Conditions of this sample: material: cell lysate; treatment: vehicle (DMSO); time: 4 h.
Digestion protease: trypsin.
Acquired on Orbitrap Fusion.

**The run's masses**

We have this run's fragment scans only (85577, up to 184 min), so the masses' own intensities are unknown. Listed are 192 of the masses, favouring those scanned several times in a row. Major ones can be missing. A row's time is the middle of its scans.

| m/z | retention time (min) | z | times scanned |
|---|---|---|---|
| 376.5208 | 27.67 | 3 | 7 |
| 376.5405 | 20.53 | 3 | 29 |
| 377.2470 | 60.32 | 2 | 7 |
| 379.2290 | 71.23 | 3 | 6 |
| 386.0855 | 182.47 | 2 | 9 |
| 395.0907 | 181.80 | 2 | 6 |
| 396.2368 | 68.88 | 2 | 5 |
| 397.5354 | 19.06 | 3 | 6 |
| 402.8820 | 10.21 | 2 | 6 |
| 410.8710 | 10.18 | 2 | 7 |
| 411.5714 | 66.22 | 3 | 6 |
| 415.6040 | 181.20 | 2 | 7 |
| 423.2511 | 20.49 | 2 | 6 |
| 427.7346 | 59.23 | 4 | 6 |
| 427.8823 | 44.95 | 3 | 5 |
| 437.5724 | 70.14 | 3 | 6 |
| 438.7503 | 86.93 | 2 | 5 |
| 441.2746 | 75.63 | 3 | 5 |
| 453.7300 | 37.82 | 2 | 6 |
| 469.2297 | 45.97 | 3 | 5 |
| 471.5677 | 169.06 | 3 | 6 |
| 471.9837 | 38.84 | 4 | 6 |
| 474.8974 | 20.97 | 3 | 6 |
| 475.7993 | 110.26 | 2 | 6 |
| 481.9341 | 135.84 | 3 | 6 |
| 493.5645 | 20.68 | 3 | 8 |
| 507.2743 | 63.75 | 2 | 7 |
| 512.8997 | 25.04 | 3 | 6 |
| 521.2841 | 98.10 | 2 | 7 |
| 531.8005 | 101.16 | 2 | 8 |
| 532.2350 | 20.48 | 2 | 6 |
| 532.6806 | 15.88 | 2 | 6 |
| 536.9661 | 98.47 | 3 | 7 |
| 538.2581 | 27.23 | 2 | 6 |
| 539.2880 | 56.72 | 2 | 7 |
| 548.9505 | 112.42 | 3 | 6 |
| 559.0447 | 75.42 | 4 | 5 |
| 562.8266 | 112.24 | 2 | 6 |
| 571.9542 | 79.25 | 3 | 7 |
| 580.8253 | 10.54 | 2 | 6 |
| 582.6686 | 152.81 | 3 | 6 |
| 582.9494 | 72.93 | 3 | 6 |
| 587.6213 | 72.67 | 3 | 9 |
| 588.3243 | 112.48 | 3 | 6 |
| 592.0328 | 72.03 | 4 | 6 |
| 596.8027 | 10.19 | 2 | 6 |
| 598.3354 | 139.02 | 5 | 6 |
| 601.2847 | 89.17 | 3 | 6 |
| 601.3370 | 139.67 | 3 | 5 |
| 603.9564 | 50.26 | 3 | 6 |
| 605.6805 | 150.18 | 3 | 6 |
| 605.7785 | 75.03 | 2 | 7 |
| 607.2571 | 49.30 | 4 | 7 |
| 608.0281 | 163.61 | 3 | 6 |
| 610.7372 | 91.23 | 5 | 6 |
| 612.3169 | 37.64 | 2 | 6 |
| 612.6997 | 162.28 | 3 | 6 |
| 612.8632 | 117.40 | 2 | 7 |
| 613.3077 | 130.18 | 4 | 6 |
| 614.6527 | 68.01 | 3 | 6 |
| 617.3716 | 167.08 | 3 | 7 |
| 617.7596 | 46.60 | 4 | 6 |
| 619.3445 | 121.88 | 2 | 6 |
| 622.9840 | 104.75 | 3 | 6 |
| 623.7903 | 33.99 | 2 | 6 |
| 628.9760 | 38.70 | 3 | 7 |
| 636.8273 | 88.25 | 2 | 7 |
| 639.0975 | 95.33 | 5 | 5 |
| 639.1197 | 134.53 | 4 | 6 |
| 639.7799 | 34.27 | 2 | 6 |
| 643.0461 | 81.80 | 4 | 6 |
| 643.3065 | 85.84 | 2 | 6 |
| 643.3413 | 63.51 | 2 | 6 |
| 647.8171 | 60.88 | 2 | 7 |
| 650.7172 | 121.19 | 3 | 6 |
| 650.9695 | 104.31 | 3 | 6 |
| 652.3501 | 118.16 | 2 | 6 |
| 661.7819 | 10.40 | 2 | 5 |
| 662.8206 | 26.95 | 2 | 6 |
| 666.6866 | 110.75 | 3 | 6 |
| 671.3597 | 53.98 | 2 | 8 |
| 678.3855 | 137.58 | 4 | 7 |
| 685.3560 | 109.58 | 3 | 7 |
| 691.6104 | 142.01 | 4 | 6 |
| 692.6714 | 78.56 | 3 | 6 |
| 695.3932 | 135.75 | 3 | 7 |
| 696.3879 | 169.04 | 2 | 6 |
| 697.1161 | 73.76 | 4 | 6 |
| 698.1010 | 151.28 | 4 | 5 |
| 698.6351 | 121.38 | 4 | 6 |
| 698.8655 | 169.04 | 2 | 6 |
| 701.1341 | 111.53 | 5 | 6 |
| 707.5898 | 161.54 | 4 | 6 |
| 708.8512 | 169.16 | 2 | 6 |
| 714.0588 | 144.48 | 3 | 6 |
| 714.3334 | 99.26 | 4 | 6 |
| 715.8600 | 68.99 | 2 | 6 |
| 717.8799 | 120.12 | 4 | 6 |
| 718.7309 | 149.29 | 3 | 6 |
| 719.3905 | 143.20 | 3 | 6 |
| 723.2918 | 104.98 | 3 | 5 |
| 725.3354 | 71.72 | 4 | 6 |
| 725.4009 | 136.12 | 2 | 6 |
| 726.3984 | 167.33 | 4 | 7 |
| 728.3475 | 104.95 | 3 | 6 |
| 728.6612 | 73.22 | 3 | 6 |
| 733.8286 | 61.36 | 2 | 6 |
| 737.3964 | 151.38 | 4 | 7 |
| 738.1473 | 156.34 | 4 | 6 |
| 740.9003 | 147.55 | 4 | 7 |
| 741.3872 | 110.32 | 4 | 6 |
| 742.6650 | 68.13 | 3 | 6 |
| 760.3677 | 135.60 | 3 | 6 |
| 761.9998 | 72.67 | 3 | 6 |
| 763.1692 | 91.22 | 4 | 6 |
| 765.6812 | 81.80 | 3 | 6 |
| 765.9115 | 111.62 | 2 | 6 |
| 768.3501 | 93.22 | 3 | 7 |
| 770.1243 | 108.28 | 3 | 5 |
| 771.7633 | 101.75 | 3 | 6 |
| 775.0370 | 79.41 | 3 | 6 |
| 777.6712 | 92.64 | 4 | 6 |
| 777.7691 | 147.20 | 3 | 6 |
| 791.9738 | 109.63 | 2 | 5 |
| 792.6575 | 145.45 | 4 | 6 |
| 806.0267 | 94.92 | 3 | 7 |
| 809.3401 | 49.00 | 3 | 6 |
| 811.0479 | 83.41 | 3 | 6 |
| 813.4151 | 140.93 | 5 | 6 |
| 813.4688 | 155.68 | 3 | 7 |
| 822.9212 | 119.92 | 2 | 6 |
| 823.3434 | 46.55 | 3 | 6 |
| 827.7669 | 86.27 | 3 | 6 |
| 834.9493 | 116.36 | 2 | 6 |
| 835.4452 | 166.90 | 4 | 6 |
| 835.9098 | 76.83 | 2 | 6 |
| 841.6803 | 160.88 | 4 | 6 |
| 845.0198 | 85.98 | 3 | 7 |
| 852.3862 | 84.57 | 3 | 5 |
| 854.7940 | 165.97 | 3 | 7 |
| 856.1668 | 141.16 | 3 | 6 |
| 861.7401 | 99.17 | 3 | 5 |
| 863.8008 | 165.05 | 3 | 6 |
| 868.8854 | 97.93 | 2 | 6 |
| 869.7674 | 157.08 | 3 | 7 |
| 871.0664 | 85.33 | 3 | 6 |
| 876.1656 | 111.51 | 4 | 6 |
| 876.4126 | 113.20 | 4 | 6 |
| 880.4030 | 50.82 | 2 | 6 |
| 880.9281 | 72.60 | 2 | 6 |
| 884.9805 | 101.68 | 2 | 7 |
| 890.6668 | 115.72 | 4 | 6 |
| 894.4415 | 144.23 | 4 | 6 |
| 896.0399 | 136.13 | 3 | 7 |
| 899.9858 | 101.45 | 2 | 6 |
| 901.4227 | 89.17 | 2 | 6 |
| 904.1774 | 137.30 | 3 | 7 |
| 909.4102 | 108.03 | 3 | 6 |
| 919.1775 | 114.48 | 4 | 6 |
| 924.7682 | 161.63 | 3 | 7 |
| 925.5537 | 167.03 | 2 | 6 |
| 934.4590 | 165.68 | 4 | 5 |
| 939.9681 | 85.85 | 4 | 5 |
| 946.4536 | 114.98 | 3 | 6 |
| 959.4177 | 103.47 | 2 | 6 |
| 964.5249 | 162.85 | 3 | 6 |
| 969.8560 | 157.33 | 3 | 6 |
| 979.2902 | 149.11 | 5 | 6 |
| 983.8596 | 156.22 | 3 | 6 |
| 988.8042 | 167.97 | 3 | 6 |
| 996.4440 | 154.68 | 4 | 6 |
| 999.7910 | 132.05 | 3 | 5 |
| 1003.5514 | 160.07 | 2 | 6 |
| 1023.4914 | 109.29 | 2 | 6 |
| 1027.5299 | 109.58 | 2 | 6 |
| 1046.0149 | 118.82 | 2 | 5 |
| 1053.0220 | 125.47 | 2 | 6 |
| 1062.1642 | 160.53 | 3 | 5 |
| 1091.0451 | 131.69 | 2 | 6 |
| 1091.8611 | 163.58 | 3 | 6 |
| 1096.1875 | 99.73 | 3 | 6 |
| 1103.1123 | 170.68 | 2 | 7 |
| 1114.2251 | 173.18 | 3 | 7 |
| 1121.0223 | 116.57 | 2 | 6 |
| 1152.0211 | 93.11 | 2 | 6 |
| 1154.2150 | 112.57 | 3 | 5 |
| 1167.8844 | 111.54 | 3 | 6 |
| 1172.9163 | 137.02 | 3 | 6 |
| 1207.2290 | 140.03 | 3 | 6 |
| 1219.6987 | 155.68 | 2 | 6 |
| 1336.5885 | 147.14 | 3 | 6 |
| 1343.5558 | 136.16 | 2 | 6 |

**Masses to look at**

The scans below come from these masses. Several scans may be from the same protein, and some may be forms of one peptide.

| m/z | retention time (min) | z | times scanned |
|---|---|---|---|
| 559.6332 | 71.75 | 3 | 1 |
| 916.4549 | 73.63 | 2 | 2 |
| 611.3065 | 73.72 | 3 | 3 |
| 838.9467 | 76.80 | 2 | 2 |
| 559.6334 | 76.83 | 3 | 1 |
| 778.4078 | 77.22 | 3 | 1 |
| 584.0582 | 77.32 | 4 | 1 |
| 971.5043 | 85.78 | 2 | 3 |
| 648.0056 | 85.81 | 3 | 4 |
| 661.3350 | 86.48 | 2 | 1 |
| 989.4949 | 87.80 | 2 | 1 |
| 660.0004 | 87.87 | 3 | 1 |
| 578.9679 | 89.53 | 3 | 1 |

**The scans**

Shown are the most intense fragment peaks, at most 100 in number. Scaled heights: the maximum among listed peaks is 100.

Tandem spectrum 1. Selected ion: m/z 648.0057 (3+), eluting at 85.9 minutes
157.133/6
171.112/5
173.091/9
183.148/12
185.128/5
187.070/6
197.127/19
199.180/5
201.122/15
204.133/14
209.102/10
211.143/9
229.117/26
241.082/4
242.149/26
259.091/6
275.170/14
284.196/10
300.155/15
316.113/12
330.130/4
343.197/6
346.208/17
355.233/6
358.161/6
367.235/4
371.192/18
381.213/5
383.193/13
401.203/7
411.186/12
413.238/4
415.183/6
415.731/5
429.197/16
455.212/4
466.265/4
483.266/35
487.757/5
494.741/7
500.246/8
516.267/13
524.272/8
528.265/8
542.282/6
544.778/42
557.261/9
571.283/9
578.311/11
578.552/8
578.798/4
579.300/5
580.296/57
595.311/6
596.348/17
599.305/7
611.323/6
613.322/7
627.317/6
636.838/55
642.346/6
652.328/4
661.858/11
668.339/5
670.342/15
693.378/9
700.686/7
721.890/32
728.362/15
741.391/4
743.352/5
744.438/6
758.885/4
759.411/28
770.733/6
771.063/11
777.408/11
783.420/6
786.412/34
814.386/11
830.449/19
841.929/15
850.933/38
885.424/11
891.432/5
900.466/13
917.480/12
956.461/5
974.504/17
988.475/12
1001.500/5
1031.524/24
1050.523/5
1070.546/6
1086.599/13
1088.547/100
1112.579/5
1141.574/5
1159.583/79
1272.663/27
ID: AAVEEGIIAGGGSAYIHAAGK [0.99]
From: Chaperonin GroEL (groL, C0CXN0, [Clostridium] asparagiforme)
Matched peaks:
  157.133 int. IA-CO
  171.112 int. AV
  185.128 int. IA
  187.070 int. EG
  201.122 int. VE-CO
  204.133 y2
  209.102 int. HA
  229.117 int. VE
  241.082 int. EE-H2O
  242.149 b3
  259.091 int. EE
  275.170 y3
  284.196 int. GII
  300.155 int. AVE
  316.113 int. EEG
  343.197 a4
  346.208 y4
  355.233 int. GIIA
  358.161 int. VEE
  371.192 b4
  413.238 int. EGII
  415.183 int. VEEG
  415.731 y8 2+
  429.197 int. AVEE
  483.266 y5
  487.757 y10 2+
  516.267 y11 2+
  544.778 y12 2+
  557.261 b6
  571.283 y13-H2O 2+
  580.296 y13 2+
  596.348 y6
  636.838 y14 2+
  642.346 a7
  652.328 b7-H2O
  670.342 b7
  693.378 y15 2+
  721.890 y16 2+
  759.411 y7
  777.408 y17-H2O 2+
  783.420 b8
  786.412 y17 2+
  830.449 y8
  841.929 y18-H2O 2+
  850.933 y18 2+
  900.466 y19 2+
  917.480 y9
  974.504 y10
  1031.524 y11
  1070.546 y12-H2O
  1088.547 y12
  1141.574 y13-H2O
  1159.583 y13
  1272.663 y14

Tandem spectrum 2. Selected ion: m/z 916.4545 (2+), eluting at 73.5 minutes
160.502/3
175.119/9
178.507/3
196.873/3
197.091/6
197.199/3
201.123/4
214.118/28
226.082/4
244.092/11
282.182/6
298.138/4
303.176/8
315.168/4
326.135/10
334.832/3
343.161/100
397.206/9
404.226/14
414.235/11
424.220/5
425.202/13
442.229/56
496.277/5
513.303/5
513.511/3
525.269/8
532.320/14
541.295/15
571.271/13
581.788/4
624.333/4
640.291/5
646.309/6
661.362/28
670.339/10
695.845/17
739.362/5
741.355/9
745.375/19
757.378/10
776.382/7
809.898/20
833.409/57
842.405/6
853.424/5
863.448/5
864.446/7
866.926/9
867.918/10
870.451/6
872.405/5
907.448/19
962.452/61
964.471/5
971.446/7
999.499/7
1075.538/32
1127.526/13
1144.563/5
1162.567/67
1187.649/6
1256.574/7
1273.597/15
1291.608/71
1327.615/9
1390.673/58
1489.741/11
ID: VNEVVESLEGDEKTGAR [0.99]
From: Chaperonin GroEL (groL, C0CXN0, [Clostridium] asparagiforme)
Matched peaks:
  175.119 y1
  197.091 b2-NH3
  201.123 int. SL
  214.118 b2
  226.082 int. NE-H2O
  244.092 int. NE
  303.176 y3
  315.168 a3
  326.135 b3-NH3
  343.161 b3
  404.226 y4
  414.235 a4
  424.220 b4-H2O
  425.202 b4-NH3
  442.229 b4
  513.303 a5
  532.320 y5
  541.295 b5
  581.788 y11 2+
  646.309 y12 2+
  661.362 y6
  670.339 b6
  695.845 y13 2+
  739.362 b7-H2O
  745.375 y14 2+
  757.378 b7
  776.382 y7
  809.898 y15 2+
  833.409 y8
  853.424 b8-NH3
  866.926 y16 2+
  870.451 b8
  907.448 parent-H2O 2+
  962.452 y9
  999.499 b9
  1075.538 y10
  1144.563 y11-H2O
  1162.567 y11
  1273.597 y12-H2O
  1291.608 y12
  1390.673 y13
  1489.741 y14

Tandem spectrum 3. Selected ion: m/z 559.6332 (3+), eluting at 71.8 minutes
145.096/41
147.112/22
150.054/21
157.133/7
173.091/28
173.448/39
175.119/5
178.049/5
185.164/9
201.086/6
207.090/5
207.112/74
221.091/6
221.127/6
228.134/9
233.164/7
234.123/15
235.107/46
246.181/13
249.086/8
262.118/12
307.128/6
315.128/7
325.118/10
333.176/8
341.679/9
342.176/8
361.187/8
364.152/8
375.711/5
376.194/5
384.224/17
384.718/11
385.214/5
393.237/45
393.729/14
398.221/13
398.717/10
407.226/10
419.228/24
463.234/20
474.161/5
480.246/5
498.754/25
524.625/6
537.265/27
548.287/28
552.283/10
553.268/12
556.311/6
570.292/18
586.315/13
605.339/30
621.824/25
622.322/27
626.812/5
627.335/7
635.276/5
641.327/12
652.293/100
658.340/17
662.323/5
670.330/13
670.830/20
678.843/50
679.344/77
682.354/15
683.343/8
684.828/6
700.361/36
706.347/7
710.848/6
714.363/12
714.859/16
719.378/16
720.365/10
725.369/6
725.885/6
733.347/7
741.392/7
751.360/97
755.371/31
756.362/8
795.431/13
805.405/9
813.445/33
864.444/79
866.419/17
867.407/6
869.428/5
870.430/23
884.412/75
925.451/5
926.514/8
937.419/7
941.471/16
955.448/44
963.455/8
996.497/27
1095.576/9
ID: VQKENTIIVDGFGEK [0.99]
From: Chaperonin GroEL (groL, C0CXN0, [Clostridium] asparagiforme)
Matched peaks:
  147.112 y1
  228.134 b2
  262.118 int. GFG
  333.176 y3
  341.679 b6-H2O 2+
  398.221 b7-H2O 2+
  407.226 b7 2+
  480.246 y4
  537.265 y5
  652.293 y6
  682.354 b6-H2O
  700.361 b6
  733.347 y7-H2O
  751.360 y7
  795.431 b7-H2O
  813.445 b7
  864.444 y8

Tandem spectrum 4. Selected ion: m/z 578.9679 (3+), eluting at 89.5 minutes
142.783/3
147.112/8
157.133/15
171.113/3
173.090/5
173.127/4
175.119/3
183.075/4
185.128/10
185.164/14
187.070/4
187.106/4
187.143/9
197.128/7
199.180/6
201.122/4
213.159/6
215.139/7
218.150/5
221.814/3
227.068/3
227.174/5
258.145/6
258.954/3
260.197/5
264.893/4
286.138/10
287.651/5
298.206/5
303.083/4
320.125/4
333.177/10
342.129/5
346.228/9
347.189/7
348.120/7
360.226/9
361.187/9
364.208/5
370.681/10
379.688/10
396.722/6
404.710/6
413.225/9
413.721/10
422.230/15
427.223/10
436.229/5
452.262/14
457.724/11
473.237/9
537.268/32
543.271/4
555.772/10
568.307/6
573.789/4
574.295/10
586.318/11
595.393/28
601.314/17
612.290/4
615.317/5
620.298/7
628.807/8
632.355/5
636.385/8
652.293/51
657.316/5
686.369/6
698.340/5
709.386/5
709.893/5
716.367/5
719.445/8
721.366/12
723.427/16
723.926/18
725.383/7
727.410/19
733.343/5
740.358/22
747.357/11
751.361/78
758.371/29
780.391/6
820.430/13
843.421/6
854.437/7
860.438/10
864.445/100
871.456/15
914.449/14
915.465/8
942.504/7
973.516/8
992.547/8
ID: not identified

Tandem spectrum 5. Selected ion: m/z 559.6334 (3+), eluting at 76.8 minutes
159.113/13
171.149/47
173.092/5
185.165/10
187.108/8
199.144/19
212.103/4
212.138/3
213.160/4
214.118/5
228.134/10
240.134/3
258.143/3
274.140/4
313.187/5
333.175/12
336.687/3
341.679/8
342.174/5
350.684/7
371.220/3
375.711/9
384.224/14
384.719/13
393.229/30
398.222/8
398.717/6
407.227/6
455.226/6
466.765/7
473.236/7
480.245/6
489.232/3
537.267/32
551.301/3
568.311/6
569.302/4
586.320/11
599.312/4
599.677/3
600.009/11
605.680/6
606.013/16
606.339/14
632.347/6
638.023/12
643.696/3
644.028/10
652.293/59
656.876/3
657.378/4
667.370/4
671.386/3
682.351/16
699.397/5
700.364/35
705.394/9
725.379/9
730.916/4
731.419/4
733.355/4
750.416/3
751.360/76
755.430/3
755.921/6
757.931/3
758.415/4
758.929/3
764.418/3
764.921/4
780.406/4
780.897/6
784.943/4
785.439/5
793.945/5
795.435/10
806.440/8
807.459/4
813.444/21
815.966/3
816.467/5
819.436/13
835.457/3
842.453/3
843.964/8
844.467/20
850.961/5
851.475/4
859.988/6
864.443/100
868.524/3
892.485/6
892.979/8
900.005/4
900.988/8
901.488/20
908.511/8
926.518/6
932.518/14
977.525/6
The same precursor as scan 3, but 5 min later. The peaks in common include scan 3's b7, b7 2+, y3, y4, y5, y6, y7 and y8.
ID: VQKENTIIVDGFGEK [0.99]
From: Chaperonin GroEL (groL, C0CXN0, [Clostridium] asparagiforme)
Matched peaks:
  185.165 int. IV-CO
  213.160 int. IV
  228.134 b2
  258.143 y2-H2O
  333.175 y3
  341.679 b6-H2O 2+
  342.174 b6-NH3 2+
  350.684 b6 2+
  398.222 b7-H2O 2+
  398.717 b7-NH3 2+
  407.227 b7 2+
  473.236 int. KENT
  480.245 y4
  537.267 y5
  599.312 b5
  652.293 y6
  682.351 b6-H2O
  700.364 b6
  725.379 y13 2+
  733.355 y7-H2O
  751.360 y7
  780.406 y14-H2O 2+
  780.897 y14-NH3 2+
  795.435 b7-H2O
  813.444 b7
  864.443 y8
  908.511 b8-H2O
  926.518 b8
  977.525 y9

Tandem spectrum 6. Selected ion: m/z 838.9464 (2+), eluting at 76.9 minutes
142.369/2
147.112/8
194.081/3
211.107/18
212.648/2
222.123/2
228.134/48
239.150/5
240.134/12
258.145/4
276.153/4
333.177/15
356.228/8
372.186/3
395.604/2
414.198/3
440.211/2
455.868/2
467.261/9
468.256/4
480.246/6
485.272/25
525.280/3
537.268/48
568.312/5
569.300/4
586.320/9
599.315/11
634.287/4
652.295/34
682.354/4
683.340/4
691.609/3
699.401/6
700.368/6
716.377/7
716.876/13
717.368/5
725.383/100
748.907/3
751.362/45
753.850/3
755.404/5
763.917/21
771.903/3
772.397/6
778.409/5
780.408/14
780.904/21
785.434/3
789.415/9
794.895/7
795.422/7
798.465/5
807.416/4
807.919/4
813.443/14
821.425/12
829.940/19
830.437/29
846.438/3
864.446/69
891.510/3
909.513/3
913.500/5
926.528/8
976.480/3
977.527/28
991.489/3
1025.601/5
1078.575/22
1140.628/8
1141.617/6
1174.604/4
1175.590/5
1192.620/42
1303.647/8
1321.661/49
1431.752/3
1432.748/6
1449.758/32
Same neutral mass as scan 5, in a different charge state and at about the same time. The peaks in common include that scan's y3, y4, y5, y6, y7, y8, y9 and y13 2+.
ID: VQKENTIIVDGFGEK [0.99]
From: Chaperonin GroEL (groL, C0CXN0, [Clostridium] asparagiforme)
Matched peaks:
  147.112 y1
  211.107 b2-NH3
  228.134 b2
  258.145 y2-H2O
  276.153 y2
  333.177 y3
  356.228 b3
  372.186 int. KEN
  467.261 b4-H2O
  480.246 y4
  485.272 b4
  537.268 y5
  599.315 b5
  634.287 y6-H2O
  652.295 y6
  682.354 b6-H2O
  683.340 b6-NH3
  700.368 b6
  716.377 y13-H2O 2+
  716.876 y13-NH3 2+
  725.383 y13 2+
  751.362 y7
  780.408 y14-H2O 2+
  780.904 y14-NH3 2+
  789.415 y14 2+
  813.443 b7
  829.940 parent-H2O 2+
  830.437 parent-NH3 2+
  846.438 y8-H2O
  864.446 y8
  909.513 b8-NH3
  926.528 b8
  977.527 y9
  1025.601 b9
  1078.575 y10
  1140.628 b10
  1174.604 y11-H2O
  1175.590 y11-NH3
  1192.620 y11
  1303.647 y12-H2O
  1321.661 y12
  1431.752 y13-H2O
  1432.748 y13-NH3
  1449.758 y13

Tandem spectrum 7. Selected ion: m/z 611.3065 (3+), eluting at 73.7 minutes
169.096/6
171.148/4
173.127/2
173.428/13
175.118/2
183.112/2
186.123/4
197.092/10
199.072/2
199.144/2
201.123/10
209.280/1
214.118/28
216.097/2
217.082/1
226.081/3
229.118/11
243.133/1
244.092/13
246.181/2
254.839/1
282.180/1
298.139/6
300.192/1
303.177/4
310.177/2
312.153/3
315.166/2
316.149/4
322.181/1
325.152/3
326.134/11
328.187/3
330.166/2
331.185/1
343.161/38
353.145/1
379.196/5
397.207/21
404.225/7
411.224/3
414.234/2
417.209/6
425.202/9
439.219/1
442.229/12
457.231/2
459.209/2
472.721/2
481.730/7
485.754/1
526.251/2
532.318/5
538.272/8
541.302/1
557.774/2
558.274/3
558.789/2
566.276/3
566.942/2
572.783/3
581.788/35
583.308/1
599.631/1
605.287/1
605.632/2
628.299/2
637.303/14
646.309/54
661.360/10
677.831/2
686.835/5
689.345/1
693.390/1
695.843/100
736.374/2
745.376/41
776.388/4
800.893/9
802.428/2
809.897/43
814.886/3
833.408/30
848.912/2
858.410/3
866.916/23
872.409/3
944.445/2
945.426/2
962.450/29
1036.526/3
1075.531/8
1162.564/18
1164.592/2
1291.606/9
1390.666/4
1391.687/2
The same neutral mass as scan 2, in a different charge state and at about the same time. The peaks in common include scan 2's y11 2+, y12, y12 2+, y13, y13 2+, y14 2+, y15 2+ and y16 2+.
ID: VNEVVESLEGDEKTGAR [0.99]
From: Chaperonin GroEL (groL, C0CXN0, [Clostridium] asparagiforme)
Matched peaks:
  171.148 int. VV-CO
  173.127 int. SL-CO
  175.118 y1
  183.112 int. SL-H2O
  186.123 a2
  197.092 b2-NH3
  199.072 int. ES-H2O
  199.144 int. VV
  201.123 int. SL
  214.118 b2
  216.097 int. NE-CO
  217.082 int. ES
  226.081 int. NE-H2O
  229.118 int. EV
  243.133 int. LE
  244.092 int. NE
  298.139 int. VES-H2O
  303.177 y3
  310.177 int. EVV-H2O
  312.153 int. ESL-H2O
  315.166 a3
  316.149 int. VES
  322.181 y6-H2O 2+
  325.152 b3-H2O
  326.134 b3-NH3
  328.187 int. EVV
  330.166 int. ESL
  331.185 y6 2+
  343.161 b3
  404.225 y4
  414.234 a4
  417.209 y8 2+
  425.202 b4-NH3
  442.229 b4
  457.231 int. EVVE
  459.209 int. ESLE
  472.721 y9-H2O 2+
  481.730 y9 2+
  532.318 y5
  538.272 y10 2+
  572.783 y11-H2O 2+
  581.788 y11 2+
  605.632 parent-NH3 3+
  637.303 y12-H2O 2+
  646.309 y12 2+
  661.360 y6
  686.835 y13-H2O 2+
  695.843 y13 2+
  736.374 y14-H2O 2+
  745.376 y14 2+
  776.388 y7
  800.893 y15-H2O 2+
  809.897 y15 2+
  833.408 y8
  858.410 y16-NH3 2+
  866.916 y16 2+
  944.445 y9-H2O
  945.426 y9-NH3
  962.450 y9
  1075.531 y10
  1162.564 y11
  1291.606 y12
  1390.666 y13

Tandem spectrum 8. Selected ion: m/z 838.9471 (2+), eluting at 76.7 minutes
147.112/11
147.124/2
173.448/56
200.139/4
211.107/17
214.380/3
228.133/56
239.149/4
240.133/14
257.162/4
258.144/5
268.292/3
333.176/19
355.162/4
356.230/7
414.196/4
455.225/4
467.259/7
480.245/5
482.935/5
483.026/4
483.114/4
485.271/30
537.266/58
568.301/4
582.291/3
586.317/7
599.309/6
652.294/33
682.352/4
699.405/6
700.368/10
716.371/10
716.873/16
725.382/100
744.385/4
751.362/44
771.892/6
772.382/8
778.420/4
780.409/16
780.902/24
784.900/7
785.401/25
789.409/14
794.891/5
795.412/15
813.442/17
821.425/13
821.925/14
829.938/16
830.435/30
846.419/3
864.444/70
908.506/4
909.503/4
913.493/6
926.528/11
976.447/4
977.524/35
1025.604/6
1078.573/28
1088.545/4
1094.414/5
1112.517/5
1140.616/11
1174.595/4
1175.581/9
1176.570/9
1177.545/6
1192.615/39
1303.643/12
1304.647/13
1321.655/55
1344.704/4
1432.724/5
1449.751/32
The same neutral mass as scan 5, at another charge and at about the same time. Recurring here: scan 5's y3, y4, y5, y6, y7, y8, y9 and y13 2+.
ID: VQKENTIIVDGFGEK [0.99]
From: Chaperonin GroEL (groL, C0CXN0, [Clostridium] asparagiforme)
Matched peaks:
  147.112 y1
  200.139 a2
  211.107 b2-NH3
  228.133 b2
  257.162 int. QK
  258.144 y2-H2O
  333.176 y3
  356.230 b3
  467.259 b4-H2O
  480.245 y4
  485.271 b4
  537.266 y5
  582.291 b5-NH3
  599.309 b5
  652.294 y6
  682.352 b6-H2O
  700.368 b6
  716.371 y13-H2O 2+
  716.873 y13-NH3 2+
  725.382 y13 2+
  751.362 y7
  780.409 y14-H2O 2+
  780.902 y14-NH3 2+
  789.409 y14 2+
  813.442 b7
  829.938 parent-H2O 2+
  830.435 parent-NH3 2+
  846.419 y8-H2O
  864.444 y8
  908.506 b8-H2O
  909.503 b8-NH3
  926.528 b8
  977.524 y9
  1025.604 b9
  1078.573 y10
  1140.616 b10
  1174.595 y11-H2O
  1175.581 y11-NH3
  1192.615 y11
  1303.643 y12-H2O
  1304.647 y12-NH3
  1321.655 y12
  1344.704 b12
  1432.724 y13-NH3
  1449.751 y13

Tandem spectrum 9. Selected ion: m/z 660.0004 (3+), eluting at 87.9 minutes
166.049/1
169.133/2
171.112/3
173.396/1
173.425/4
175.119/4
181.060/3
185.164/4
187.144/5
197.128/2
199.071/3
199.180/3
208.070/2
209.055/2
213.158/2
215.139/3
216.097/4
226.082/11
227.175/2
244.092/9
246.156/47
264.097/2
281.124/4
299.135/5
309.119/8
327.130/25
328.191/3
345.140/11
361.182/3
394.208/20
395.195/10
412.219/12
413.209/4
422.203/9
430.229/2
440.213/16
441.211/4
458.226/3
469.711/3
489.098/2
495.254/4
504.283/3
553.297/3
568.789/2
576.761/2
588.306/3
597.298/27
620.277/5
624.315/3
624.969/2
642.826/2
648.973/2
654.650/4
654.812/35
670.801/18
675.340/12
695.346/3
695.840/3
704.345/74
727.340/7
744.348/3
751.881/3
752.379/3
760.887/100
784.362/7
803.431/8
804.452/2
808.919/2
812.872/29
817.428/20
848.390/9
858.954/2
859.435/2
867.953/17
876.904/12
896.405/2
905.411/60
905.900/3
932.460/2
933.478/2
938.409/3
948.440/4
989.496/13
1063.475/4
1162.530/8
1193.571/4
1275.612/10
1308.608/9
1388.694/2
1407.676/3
ID: ENTIIVDGFGEKSNIDAR [0.99]
From: Chaperonin GroEL (groL, C0CXN0, [Clostridium] asparagiforme)
Matched peaks:
  175.119 y1
  185.164 int. IV-CO
  187.144 int. TI-CO
  197.128 int. TI-H2O
  199.180 int. II-CO
  213.158 int. IV
  215.139 int. TI
  216.097 a2
  226.082 b2-H2O
  227.175 int. II
  244.092 b2
  246.156 y2
  327.130 b3-H2O
  345.140 b3
  361.182 y3
  430.229 a4
  440.213 b4-H2O
  458.226 b4
  495.254 y9 2+
  553.297 b5-H2O
  568.789 y10 2+
  588.306 y5
  597.298 y11 2+
  654.812 y12 2+
  675.340 y6
  695.346 y13-H2O 2+
  695.840 b13 2+
  704.345 y13 2+
  744.348 b14-NH3 2+
  751.881 y14-H2O 2+
  752.379 y14-NH3 2+
  760.887 y14 2+
  803.431 y7
  808.919 y15-NH3 2+
  817.428 y15 2+
  858.954 y16-H2O 2+
  859.435 y16-NH3 2+
  867.953 y16 2+
  989.496 b9
  1308.608 y12
  1407.676 y13

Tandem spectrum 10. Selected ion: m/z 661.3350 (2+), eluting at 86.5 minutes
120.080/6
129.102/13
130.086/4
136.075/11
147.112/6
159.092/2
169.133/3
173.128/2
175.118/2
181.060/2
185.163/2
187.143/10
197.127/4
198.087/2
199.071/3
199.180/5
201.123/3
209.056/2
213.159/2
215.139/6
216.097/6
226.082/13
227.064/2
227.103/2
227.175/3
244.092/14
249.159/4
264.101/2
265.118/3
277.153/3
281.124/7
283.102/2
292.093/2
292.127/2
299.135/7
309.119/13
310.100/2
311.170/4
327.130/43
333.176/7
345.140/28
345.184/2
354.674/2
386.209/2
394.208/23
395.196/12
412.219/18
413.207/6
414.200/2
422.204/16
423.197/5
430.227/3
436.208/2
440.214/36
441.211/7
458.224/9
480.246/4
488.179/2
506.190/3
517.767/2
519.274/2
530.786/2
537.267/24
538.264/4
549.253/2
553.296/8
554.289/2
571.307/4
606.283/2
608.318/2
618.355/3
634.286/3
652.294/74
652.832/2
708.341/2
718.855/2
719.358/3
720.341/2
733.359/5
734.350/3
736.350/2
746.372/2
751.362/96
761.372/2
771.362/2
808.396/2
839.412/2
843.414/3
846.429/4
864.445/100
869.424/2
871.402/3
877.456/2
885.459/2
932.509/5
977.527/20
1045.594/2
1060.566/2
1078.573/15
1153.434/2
Relative to scan 3, the neutral mass is about 355.22 Da lighter. The peaks in common include that scan's y1, y3, y4, y5, y6, y7 and y8. Shifted by that mass: that scan's b6 to 345.140 (b3 here), b7 to 458.224 (b4 here).
ID: ENTIIVDGFGEK [0.99]
From: Chaperonin GroEL (groL, C0CXN0, [Clostridium] asparagiforme)
Matched peaks:
  120.080 immonium F
  129.102 y1-H2O
  130.086 y1-NH3
  147.112 y1
  185.163 int. IV-CO
  187.143 int. TI-CO
  197.127 int. TI-H2O
  199.180 int. II-CO
  213.159 int. IV
  215.139 int. TI
  216.097 a2
  226.082 b2-H2O
  227.064 b2-NH3
  227.175 int. II
  244.092 b2
  327.130 b3-H2O
  333.176 y3
  345.140 b3
  430.227 a4
  440.214 b4-H2O
  458.224 b4
  480.246 y4
  530.786 y10-H2O 2+
  537.267 y5
  553.296 b5-H2O
  554.289 b5-NH3
  571.307 b5
  634.286 y6-H2O
  652.294 y6
  733.359 y7-H2O
  751.362 y7
  846.429 y8-H2O
  864.445 y8
  977.527 y9
  1060.566 y10-H2O
  1078.573 y10

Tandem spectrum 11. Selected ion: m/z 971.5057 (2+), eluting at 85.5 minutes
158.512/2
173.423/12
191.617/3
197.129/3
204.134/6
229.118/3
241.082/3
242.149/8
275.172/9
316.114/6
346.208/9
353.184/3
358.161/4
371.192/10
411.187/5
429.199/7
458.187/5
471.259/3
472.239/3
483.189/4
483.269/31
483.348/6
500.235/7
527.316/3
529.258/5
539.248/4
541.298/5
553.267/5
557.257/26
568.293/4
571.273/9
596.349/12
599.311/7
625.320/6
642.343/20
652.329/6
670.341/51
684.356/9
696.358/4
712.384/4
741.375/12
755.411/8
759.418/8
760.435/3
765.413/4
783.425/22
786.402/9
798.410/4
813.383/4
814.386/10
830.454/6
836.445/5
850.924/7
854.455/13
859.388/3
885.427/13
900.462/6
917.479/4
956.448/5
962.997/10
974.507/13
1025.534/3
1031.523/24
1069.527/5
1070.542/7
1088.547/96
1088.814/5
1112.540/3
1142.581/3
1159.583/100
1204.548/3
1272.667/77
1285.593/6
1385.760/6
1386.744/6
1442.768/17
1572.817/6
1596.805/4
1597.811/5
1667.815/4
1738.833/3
The same neutral mass as scan 1, in a different charge state and at about the same time. Recurring here: that scan's y10, y11, y12, y13, y14, y17 2+, y18 2+ and y19 2+.
ID: AAVEEGIIAGGGSAYIHAAGK [0.99]
From: Chaperonin GroEL (groL, C0CXN0, [Clostridium] asparagiforme)
Matched peaks:
  204.134 y2
  229.118 int. VE
  242.149 b3
  275.172 y3
  316.114 int. EEG
  346.208 y4
  353.184 b4-H2O
  358.161 int. VEE
  371.192 b4
  429.199 int. AVEE
  472.239 a5
  483.269 y5
  500.235 b5
  529.258 a6
  539.248 b6-H2O
  557.257 b6
  596.349 y6
  642.343 a7
  652.329 b7-H2O
  670.341 b7
  759.418 y7
  765.413 b8-H2O
  783.425 b8
  786.402 y17 2+
  830.454 y8
  836.445 b9-H2O
  850.924 y18 2+
  854.455 b9
  900.462 y19 2+
  917.479 y9
  962.997 parent-NH3 2+
  974.507 y10
  1025.534 b12
  1031.523 y11
  1070.542 y12-H2O
  1088.547 y12
  1112.540 b13
  1142.581 y13-NH3
  1159.583 y13
  1272.667 y14
  1385.760 y15
  1442.768 y16
  1596.805 b17
  1597.811 b17 M+1
  1667.815 b18

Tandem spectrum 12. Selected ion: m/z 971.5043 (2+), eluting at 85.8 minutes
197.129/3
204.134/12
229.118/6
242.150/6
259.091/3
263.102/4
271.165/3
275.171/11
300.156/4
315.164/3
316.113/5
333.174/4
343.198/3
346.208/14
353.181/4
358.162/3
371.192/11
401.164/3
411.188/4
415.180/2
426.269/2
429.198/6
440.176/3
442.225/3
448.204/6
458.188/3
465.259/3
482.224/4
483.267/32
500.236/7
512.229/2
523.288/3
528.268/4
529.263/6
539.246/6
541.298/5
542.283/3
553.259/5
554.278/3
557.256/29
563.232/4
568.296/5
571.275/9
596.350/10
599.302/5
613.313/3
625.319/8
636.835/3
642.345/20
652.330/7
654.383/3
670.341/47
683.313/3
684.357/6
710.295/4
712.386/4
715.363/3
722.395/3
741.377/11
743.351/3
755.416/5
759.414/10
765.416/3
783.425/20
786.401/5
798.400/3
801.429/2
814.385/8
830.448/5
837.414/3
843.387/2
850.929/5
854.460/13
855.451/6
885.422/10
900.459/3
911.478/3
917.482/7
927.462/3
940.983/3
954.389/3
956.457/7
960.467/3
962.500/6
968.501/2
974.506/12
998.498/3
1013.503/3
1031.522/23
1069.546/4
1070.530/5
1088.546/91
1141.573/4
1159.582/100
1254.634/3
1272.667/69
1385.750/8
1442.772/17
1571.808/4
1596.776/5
Same neutral mass as scan 1, in a different charge state and at about the same time. Recurring here: that scan's y11, y12, y13, y14, y14 2+, y17 2+, y18 2+ and y19 2+.
ID: AAVEEGIIAGGGSAYIHAAGK [0.99]
From: Chaperonin GroEL (groL, C0CXN0, [Clostridium] asparagiforme)
Matched peaks:
  204.134 y2
  229.118 int. VE
  242.150 b3
  259.091 int. EE
  275.171 y3
  300.156 int. AVE
  316.113 int. EEG
  343.198 a4
  346.208 y4
  353.181 b4-H2O
  358.162 int. VEE
  371.192 b4
  415.180 int. VEEG
  429.198 int. AVEE
  482.224 b5-H2O
  483.267 y5
  500.236 b5
  529.263 a6
  539.246 b6-H2O
  557.256 b6
  596.350 y6
  636.835 y14 2+
  642.345 a7
  652.330 b7-H2O
  670.341 b7
  759.414 y7
  765.416 b8-H2O
  783.425 b8
  786.401 y17 2+
  830.448 y8
  850.929 y18 2+
  854.460 b9
  900.459 y19 2+
  911.478 b10
  917.482 y9
  927.462 y20-NH3 2+
  962.500 parent-H2O 2+
  968.501 b11
  974.506 y10
  1013.503 y11-H2O
  1031.522 y11
  1070.530 y12-H2O
  1088.546 y12
  1141.573 y13-H2O
  1159.582 y13
  1272.667 y14
  1385.750 y15
  1442.772 y16
  1571.808 y17

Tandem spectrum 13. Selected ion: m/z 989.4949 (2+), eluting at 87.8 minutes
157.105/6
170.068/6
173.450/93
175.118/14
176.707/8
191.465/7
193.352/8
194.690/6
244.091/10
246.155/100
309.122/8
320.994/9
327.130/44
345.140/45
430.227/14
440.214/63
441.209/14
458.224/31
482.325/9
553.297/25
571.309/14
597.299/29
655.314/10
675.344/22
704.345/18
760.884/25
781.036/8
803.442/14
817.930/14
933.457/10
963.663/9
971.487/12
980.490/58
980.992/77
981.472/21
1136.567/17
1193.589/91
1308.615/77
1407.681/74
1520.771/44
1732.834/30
Same neutral mass as scan 9, in a different charge state and at about the same time. Shared peaks include that scan's y2, y6, y7, y11 2+, y12, y13, y13 2+ and y14 2+.
ID: ENTIIVDGFGEKSNIDAR [0.99]
From: Chaperonin GroEL (groL, C0CXN0, [Clostridium] asparagiforme)
Matched peaks:
  175.118 y1
  244.091 b2
  246.155 y2
  327.130 b3-H2O
  345.140 b3
  430.227 a4
  440.214 b4-H2O
  458.224 b4
  553.297 b5-H2O
  571.309 b5
  597.299 y11 2+
  675.344 y6
  704.345 y13 2+
  760.884 y14 2+
  803.442 y7
  971.487 b9-H2O
  980.490 parent-H2O 2+
  980.992 parent-NH3 2+
  1136.567 y10
  1193.589 y11
  1308.615 y12
  1407.681 y13
  1520.771 y14
  1732.834 b16

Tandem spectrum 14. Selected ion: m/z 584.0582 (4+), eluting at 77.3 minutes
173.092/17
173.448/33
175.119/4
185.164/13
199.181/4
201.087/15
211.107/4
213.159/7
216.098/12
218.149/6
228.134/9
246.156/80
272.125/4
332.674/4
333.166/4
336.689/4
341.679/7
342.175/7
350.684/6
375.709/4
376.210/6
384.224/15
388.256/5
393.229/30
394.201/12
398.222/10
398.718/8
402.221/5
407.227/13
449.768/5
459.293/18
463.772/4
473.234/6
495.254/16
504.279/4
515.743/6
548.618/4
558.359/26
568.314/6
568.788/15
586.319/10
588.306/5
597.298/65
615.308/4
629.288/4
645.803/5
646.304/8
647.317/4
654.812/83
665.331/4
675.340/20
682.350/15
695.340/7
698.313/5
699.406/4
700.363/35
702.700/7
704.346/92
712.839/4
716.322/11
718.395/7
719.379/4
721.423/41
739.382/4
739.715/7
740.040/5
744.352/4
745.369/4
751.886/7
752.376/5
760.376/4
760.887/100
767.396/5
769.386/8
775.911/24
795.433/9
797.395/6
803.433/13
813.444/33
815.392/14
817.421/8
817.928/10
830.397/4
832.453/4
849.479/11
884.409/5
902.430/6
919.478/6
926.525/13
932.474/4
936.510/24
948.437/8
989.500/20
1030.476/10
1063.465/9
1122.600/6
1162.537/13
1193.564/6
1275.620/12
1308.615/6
Against scan 9, this peptide measures about 355.22 Da heavier. Shared peaks include scan 9's y9 2+, y10 2+, y11 2+, y12, y12 2+, y13 2+, y14 2+ and y15 2+. Moved by the same mass: that scan's b3 to 700.363 (b6 here), b4 to 813.444 (b7 here).
ID: VQKENTIIVDGFGEKSNIDAR [0.99]
From: Chaperonin GroEL (groL, C0CXN0, [Clostridium] asparagiforme)
Matched peaks:
  175.119 y1
  185.164 int. IV-CO
  211.107 b2-NH3
  213.159 int. IV
  216.098 int. NT
  228.134 b2
  246.156 y2
  272.125 int. VDG
  341.679 b6-H2O 2+
  342.175 b6-NH3 2+
  350.684 b6 2+
  398.222 b7-H2O 2+
  398.718 b7-NH3 2+
  402.221 y7 2+
  407.227 b7 2+
  463.772 b8 2+
  473.234 int. KENT
  495.254 y9 2+
  568.788 y10 2+
  588.306 y5
  597.298 y11 2+
  645.803 y12-H2O 2+
  646.304 y12-NH3 2+
  654.812 y12 2+
  675.340 y6
  682.350 b6-H2O
  695.340 y13-H2O 2+
  700.363 b6
  702.700 y19 3+
  704.346 y13 2+
  751.886 y14-H2O 2+
  752.376 y14-NH3 2+
  760.887 y14 2+
  795.433 b7-H2O
  803.433 y7
  813.444 b7
  817.421 y15 2+
  817.928 y15 2+ M+1
  926.525 b8
  932.474 y8
  989.500 y9
  1122.600 b10-H2O
  1308.615 y12
Likely interfering peptide: AEDGKQSVSQYVAAVAK/3 at m/z 584.31, with b2 201.087, y2 218.149, y4 388.256, y5 459.293, y6 558.359, b6 629.288, b7 716.322, y7 721.423, b8 815.392, y8 849.479, y9 936.510, b10 1030.476

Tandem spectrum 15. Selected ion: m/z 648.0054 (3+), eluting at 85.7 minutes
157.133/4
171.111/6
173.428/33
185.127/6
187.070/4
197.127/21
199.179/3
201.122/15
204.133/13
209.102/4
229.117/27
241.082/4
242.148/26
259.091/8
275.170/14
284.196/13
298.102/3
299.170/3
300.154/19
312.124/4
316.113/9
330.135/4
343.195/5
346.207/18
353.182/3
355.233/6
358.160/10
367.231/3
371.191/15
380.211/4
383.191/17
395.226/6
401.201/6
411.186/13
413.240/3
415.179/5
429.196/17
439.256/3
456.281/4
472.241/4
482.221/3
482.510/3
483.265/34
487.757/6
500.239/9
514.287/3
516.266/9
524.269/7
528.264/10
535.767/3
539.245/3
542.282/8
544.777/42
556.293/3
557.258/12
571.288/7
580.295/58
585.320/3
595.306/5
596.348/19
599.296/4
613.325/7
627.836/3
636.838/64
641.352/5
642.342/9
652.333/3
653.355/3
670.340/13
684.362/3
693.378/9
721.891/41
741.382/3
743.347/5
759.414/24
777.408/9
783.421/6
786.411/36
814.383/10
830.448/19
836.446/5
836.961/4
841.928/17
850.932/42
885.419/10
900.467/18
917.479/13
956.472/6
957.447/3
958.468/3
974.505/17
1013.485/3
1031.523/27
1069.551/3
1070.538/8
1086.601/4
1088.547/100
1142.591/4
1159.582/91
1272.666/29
Same neutral mass as scan 12, in a different charge state and at about the same time. Shared peaks include scan 12's y11, y12, y13, y14, y14 2+, y17 2+, y18 2+ and y19 2+.
ID: AAVEEGIIAGGGSAYIHAAGK [0.99]
From: Chaperonin GroEL (groL, C0CXN0, [Clostridium] asparagiforme)
Matched peaks:
  157.133 int. IA-CO
  171.111 int. AV
  185.127 int. IA
  187.070 int. EG
  201.122 int. VE-CO
  204.133 y2
  209.102 int. HA
  229.117 int. VE
  241.082 int. EE-H2O
  242.148 b3
  259.091 int. EE
  275.170 y3
  284.196 int. GII
  298.102 int. EEG-H2O
  299.170 int. IAGG
  300.154 int. AVE
  316.113 int. EEG
  343.195 a4
  346.207 y4
  353.182 b4-H2O
  355.233 int. GIIA
  358.160 int. VEE
  371.191 b4
  380.211 y7 2+
  413.240 int. EGII
  415.179 int. VEEG
  429.196 int. AVEE
  472.241 a5
  482.221 b5-H2O
  483.265 y5
  487.757 y10 2+
  500.239 b5
  516.266 y11 2+
  535.767 y12-H2O 2+
  539.245 b6-H2O
  544.777 y12 2+
  557.258 b6
  571.288 y13-H2O 2+
  580.295 y13 2+
  596.348 y6
  627.836 y14-H2O 2+
  636.838 y14 2+
  642.342 a7
  652.333 b7-H2O
  670.340 b7
  693.378 y15 2+
  721.891 y16 2+
  759.414 y7
  777.408 y17-H2O 2+
  783.421 b8
  786.411 y17 2+
  830.448 y8
  836.446 b9-H2O
  841.928 y18-H2O 2+
  850.932 y18 2+
  900.467 y19 2+
  917.479 y9
  974.505 y10
  1031.523 y11
  1070.538 y12-H2O
  1088.547 y12
  1159.582 y13
  1272.666 y14

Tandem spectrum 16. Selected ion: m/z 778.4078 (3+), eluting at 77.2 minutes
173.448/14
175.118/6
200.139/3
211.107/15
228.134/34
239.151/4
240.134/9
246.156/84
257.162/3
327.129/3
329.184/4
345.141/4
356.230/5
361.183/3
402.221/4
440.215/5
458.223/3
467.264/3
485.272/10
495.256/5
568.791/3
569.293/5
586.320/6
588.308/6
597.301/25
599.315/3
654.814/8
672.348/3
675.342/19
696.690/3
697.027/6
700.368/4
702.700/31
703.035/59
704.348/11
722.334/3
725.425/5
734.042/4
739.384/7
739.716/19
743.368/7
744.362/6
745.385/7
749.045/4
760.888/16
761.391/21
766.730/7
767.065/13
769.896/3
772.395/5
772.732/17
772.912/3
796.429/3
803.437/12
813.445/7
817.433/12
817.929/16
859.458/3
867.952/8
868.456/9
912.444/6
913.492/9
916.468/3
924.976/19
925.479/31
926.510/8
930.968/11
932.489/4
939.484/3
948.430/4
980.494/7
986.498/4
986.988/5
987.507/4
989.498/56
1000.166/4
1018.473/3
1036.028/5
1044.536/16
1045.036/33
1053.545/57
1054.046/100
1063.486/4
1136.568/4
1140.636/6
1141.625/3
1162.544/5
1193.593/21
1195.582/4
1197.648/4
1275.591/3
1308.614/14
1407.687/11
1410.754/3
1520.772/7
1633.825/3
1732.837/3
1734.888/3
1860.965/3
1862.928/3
Same neutral mass as scan 14, at another charge and at about the same time. Shared peaks include that scan's y10 2+, y11 2+, y12, y12 2+, y13 2+, y14 2+, y15 2+ and y19 3+.
ID: VQKENTIIVDGFGEKSNIDAR [0.99]
From: Chaperonin GroEL (groL, C0CXN0, [Clostridium] asparagiforme)
Matched peaks:
  175.118 y1
  200.139 a2
  211.107 b2-NH3
  228.134 b2
  246.156 y2
  257.162 int. QK
  327.129 int. ENT-H2O
  329.184 int. NTI
  345.141 int. ENT
  356.230 b3
  361.183 y3
  402.221 y7 2+
  458.223 int. ENTI
  467.264 b4-H2O
  485.272 b4
  495.256 y9 2+
  568.791 y10 2+
  588.308 y5
  597.301 y11 2+
  599.315 b5
  654.814 y12 2+
  675.342 y6
  700.368 b6
  702.700 y19 3+
  703.035 y19 3+ M+1
  704.348 y13 2+
  745.385 y20 3+
  760.888 y14 2+
  761.391 y14 2+ M+1
  772.395 parent-H2O 3+
  772.732 parent-NH3 3+
  796.429 b7-NH3
  803.437 y7
  813.445 b7
  817.433 y15 2+
  817.929 y15 2+ M+1
  867.952 y16 2+
  868.456 y16 2+ M+1
  916.468 y17-NH3 2+
  924.976 y17 2+
  925.479 y17 2+ M+1
  932.489 y8
  980.494 y18-H2O 2+
  989.498 y9
  1036.028 b19-NH3 2+
  1044.536 b19 2+
  1045.036 y19-NH3 2+
  1053.545 y19 2+
  1054.046 y19 2+ M+1
  1136.568 y10
  1140.636 b10
  1193.593 y11
  1197.648 b11
  1308.614 y12
  1407.687 y13
  1520.772 y14
  1734.888 y16

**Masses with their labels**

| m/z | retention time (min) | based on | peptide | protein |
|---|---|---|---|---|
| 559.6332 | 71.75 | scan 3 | VQKENTIIVDGFGEK | groL |
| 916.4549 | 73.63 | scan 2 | VNEVVESLEGDEKTGAR | groL |
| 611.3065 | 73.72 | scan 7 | VNEVVESLEGDEKTGAR | groL |
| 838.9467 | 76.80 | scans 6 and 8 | VQKENTIIVDGFGEK | groL |
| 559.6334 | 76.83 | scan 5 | VQKENTIIVDGFGEK | groL |
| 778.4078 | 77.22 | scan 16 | VQKENTIIVDGFGEKSNIDAR | groL |
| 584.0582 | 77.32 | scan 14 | VQKENTIIVDGFGEKSNIDAR | groL |
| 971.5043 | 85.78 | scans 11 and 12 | AAVEEGIIAGGGSAYIHAAGK | groL |
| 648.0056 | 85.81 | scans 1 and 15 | AAVEEGIIAGGGSAYIHAAGK | groL |
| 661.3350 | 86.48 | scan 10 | ENTIIVDGFGEK | groL |
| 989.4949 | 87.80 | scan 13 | ENTIIVDGFGEKSNIDAR | groL |
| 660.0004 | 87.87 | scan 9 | ENTIIVDGFGEKSNIDAR | groL |
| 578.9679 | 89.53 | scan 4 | unknown | - |

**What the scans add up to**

- Scans 1, 2, 3, 5, 6, 7, 8, 9, 10, 11, 12, 13, 14, 15 and 16: 6 peptides of Chaperonin GroEL (groL, C0CXN0, [Clostridium] asparagiforme). These scans cover residues 323-343 and 403-440 of its 540 residues.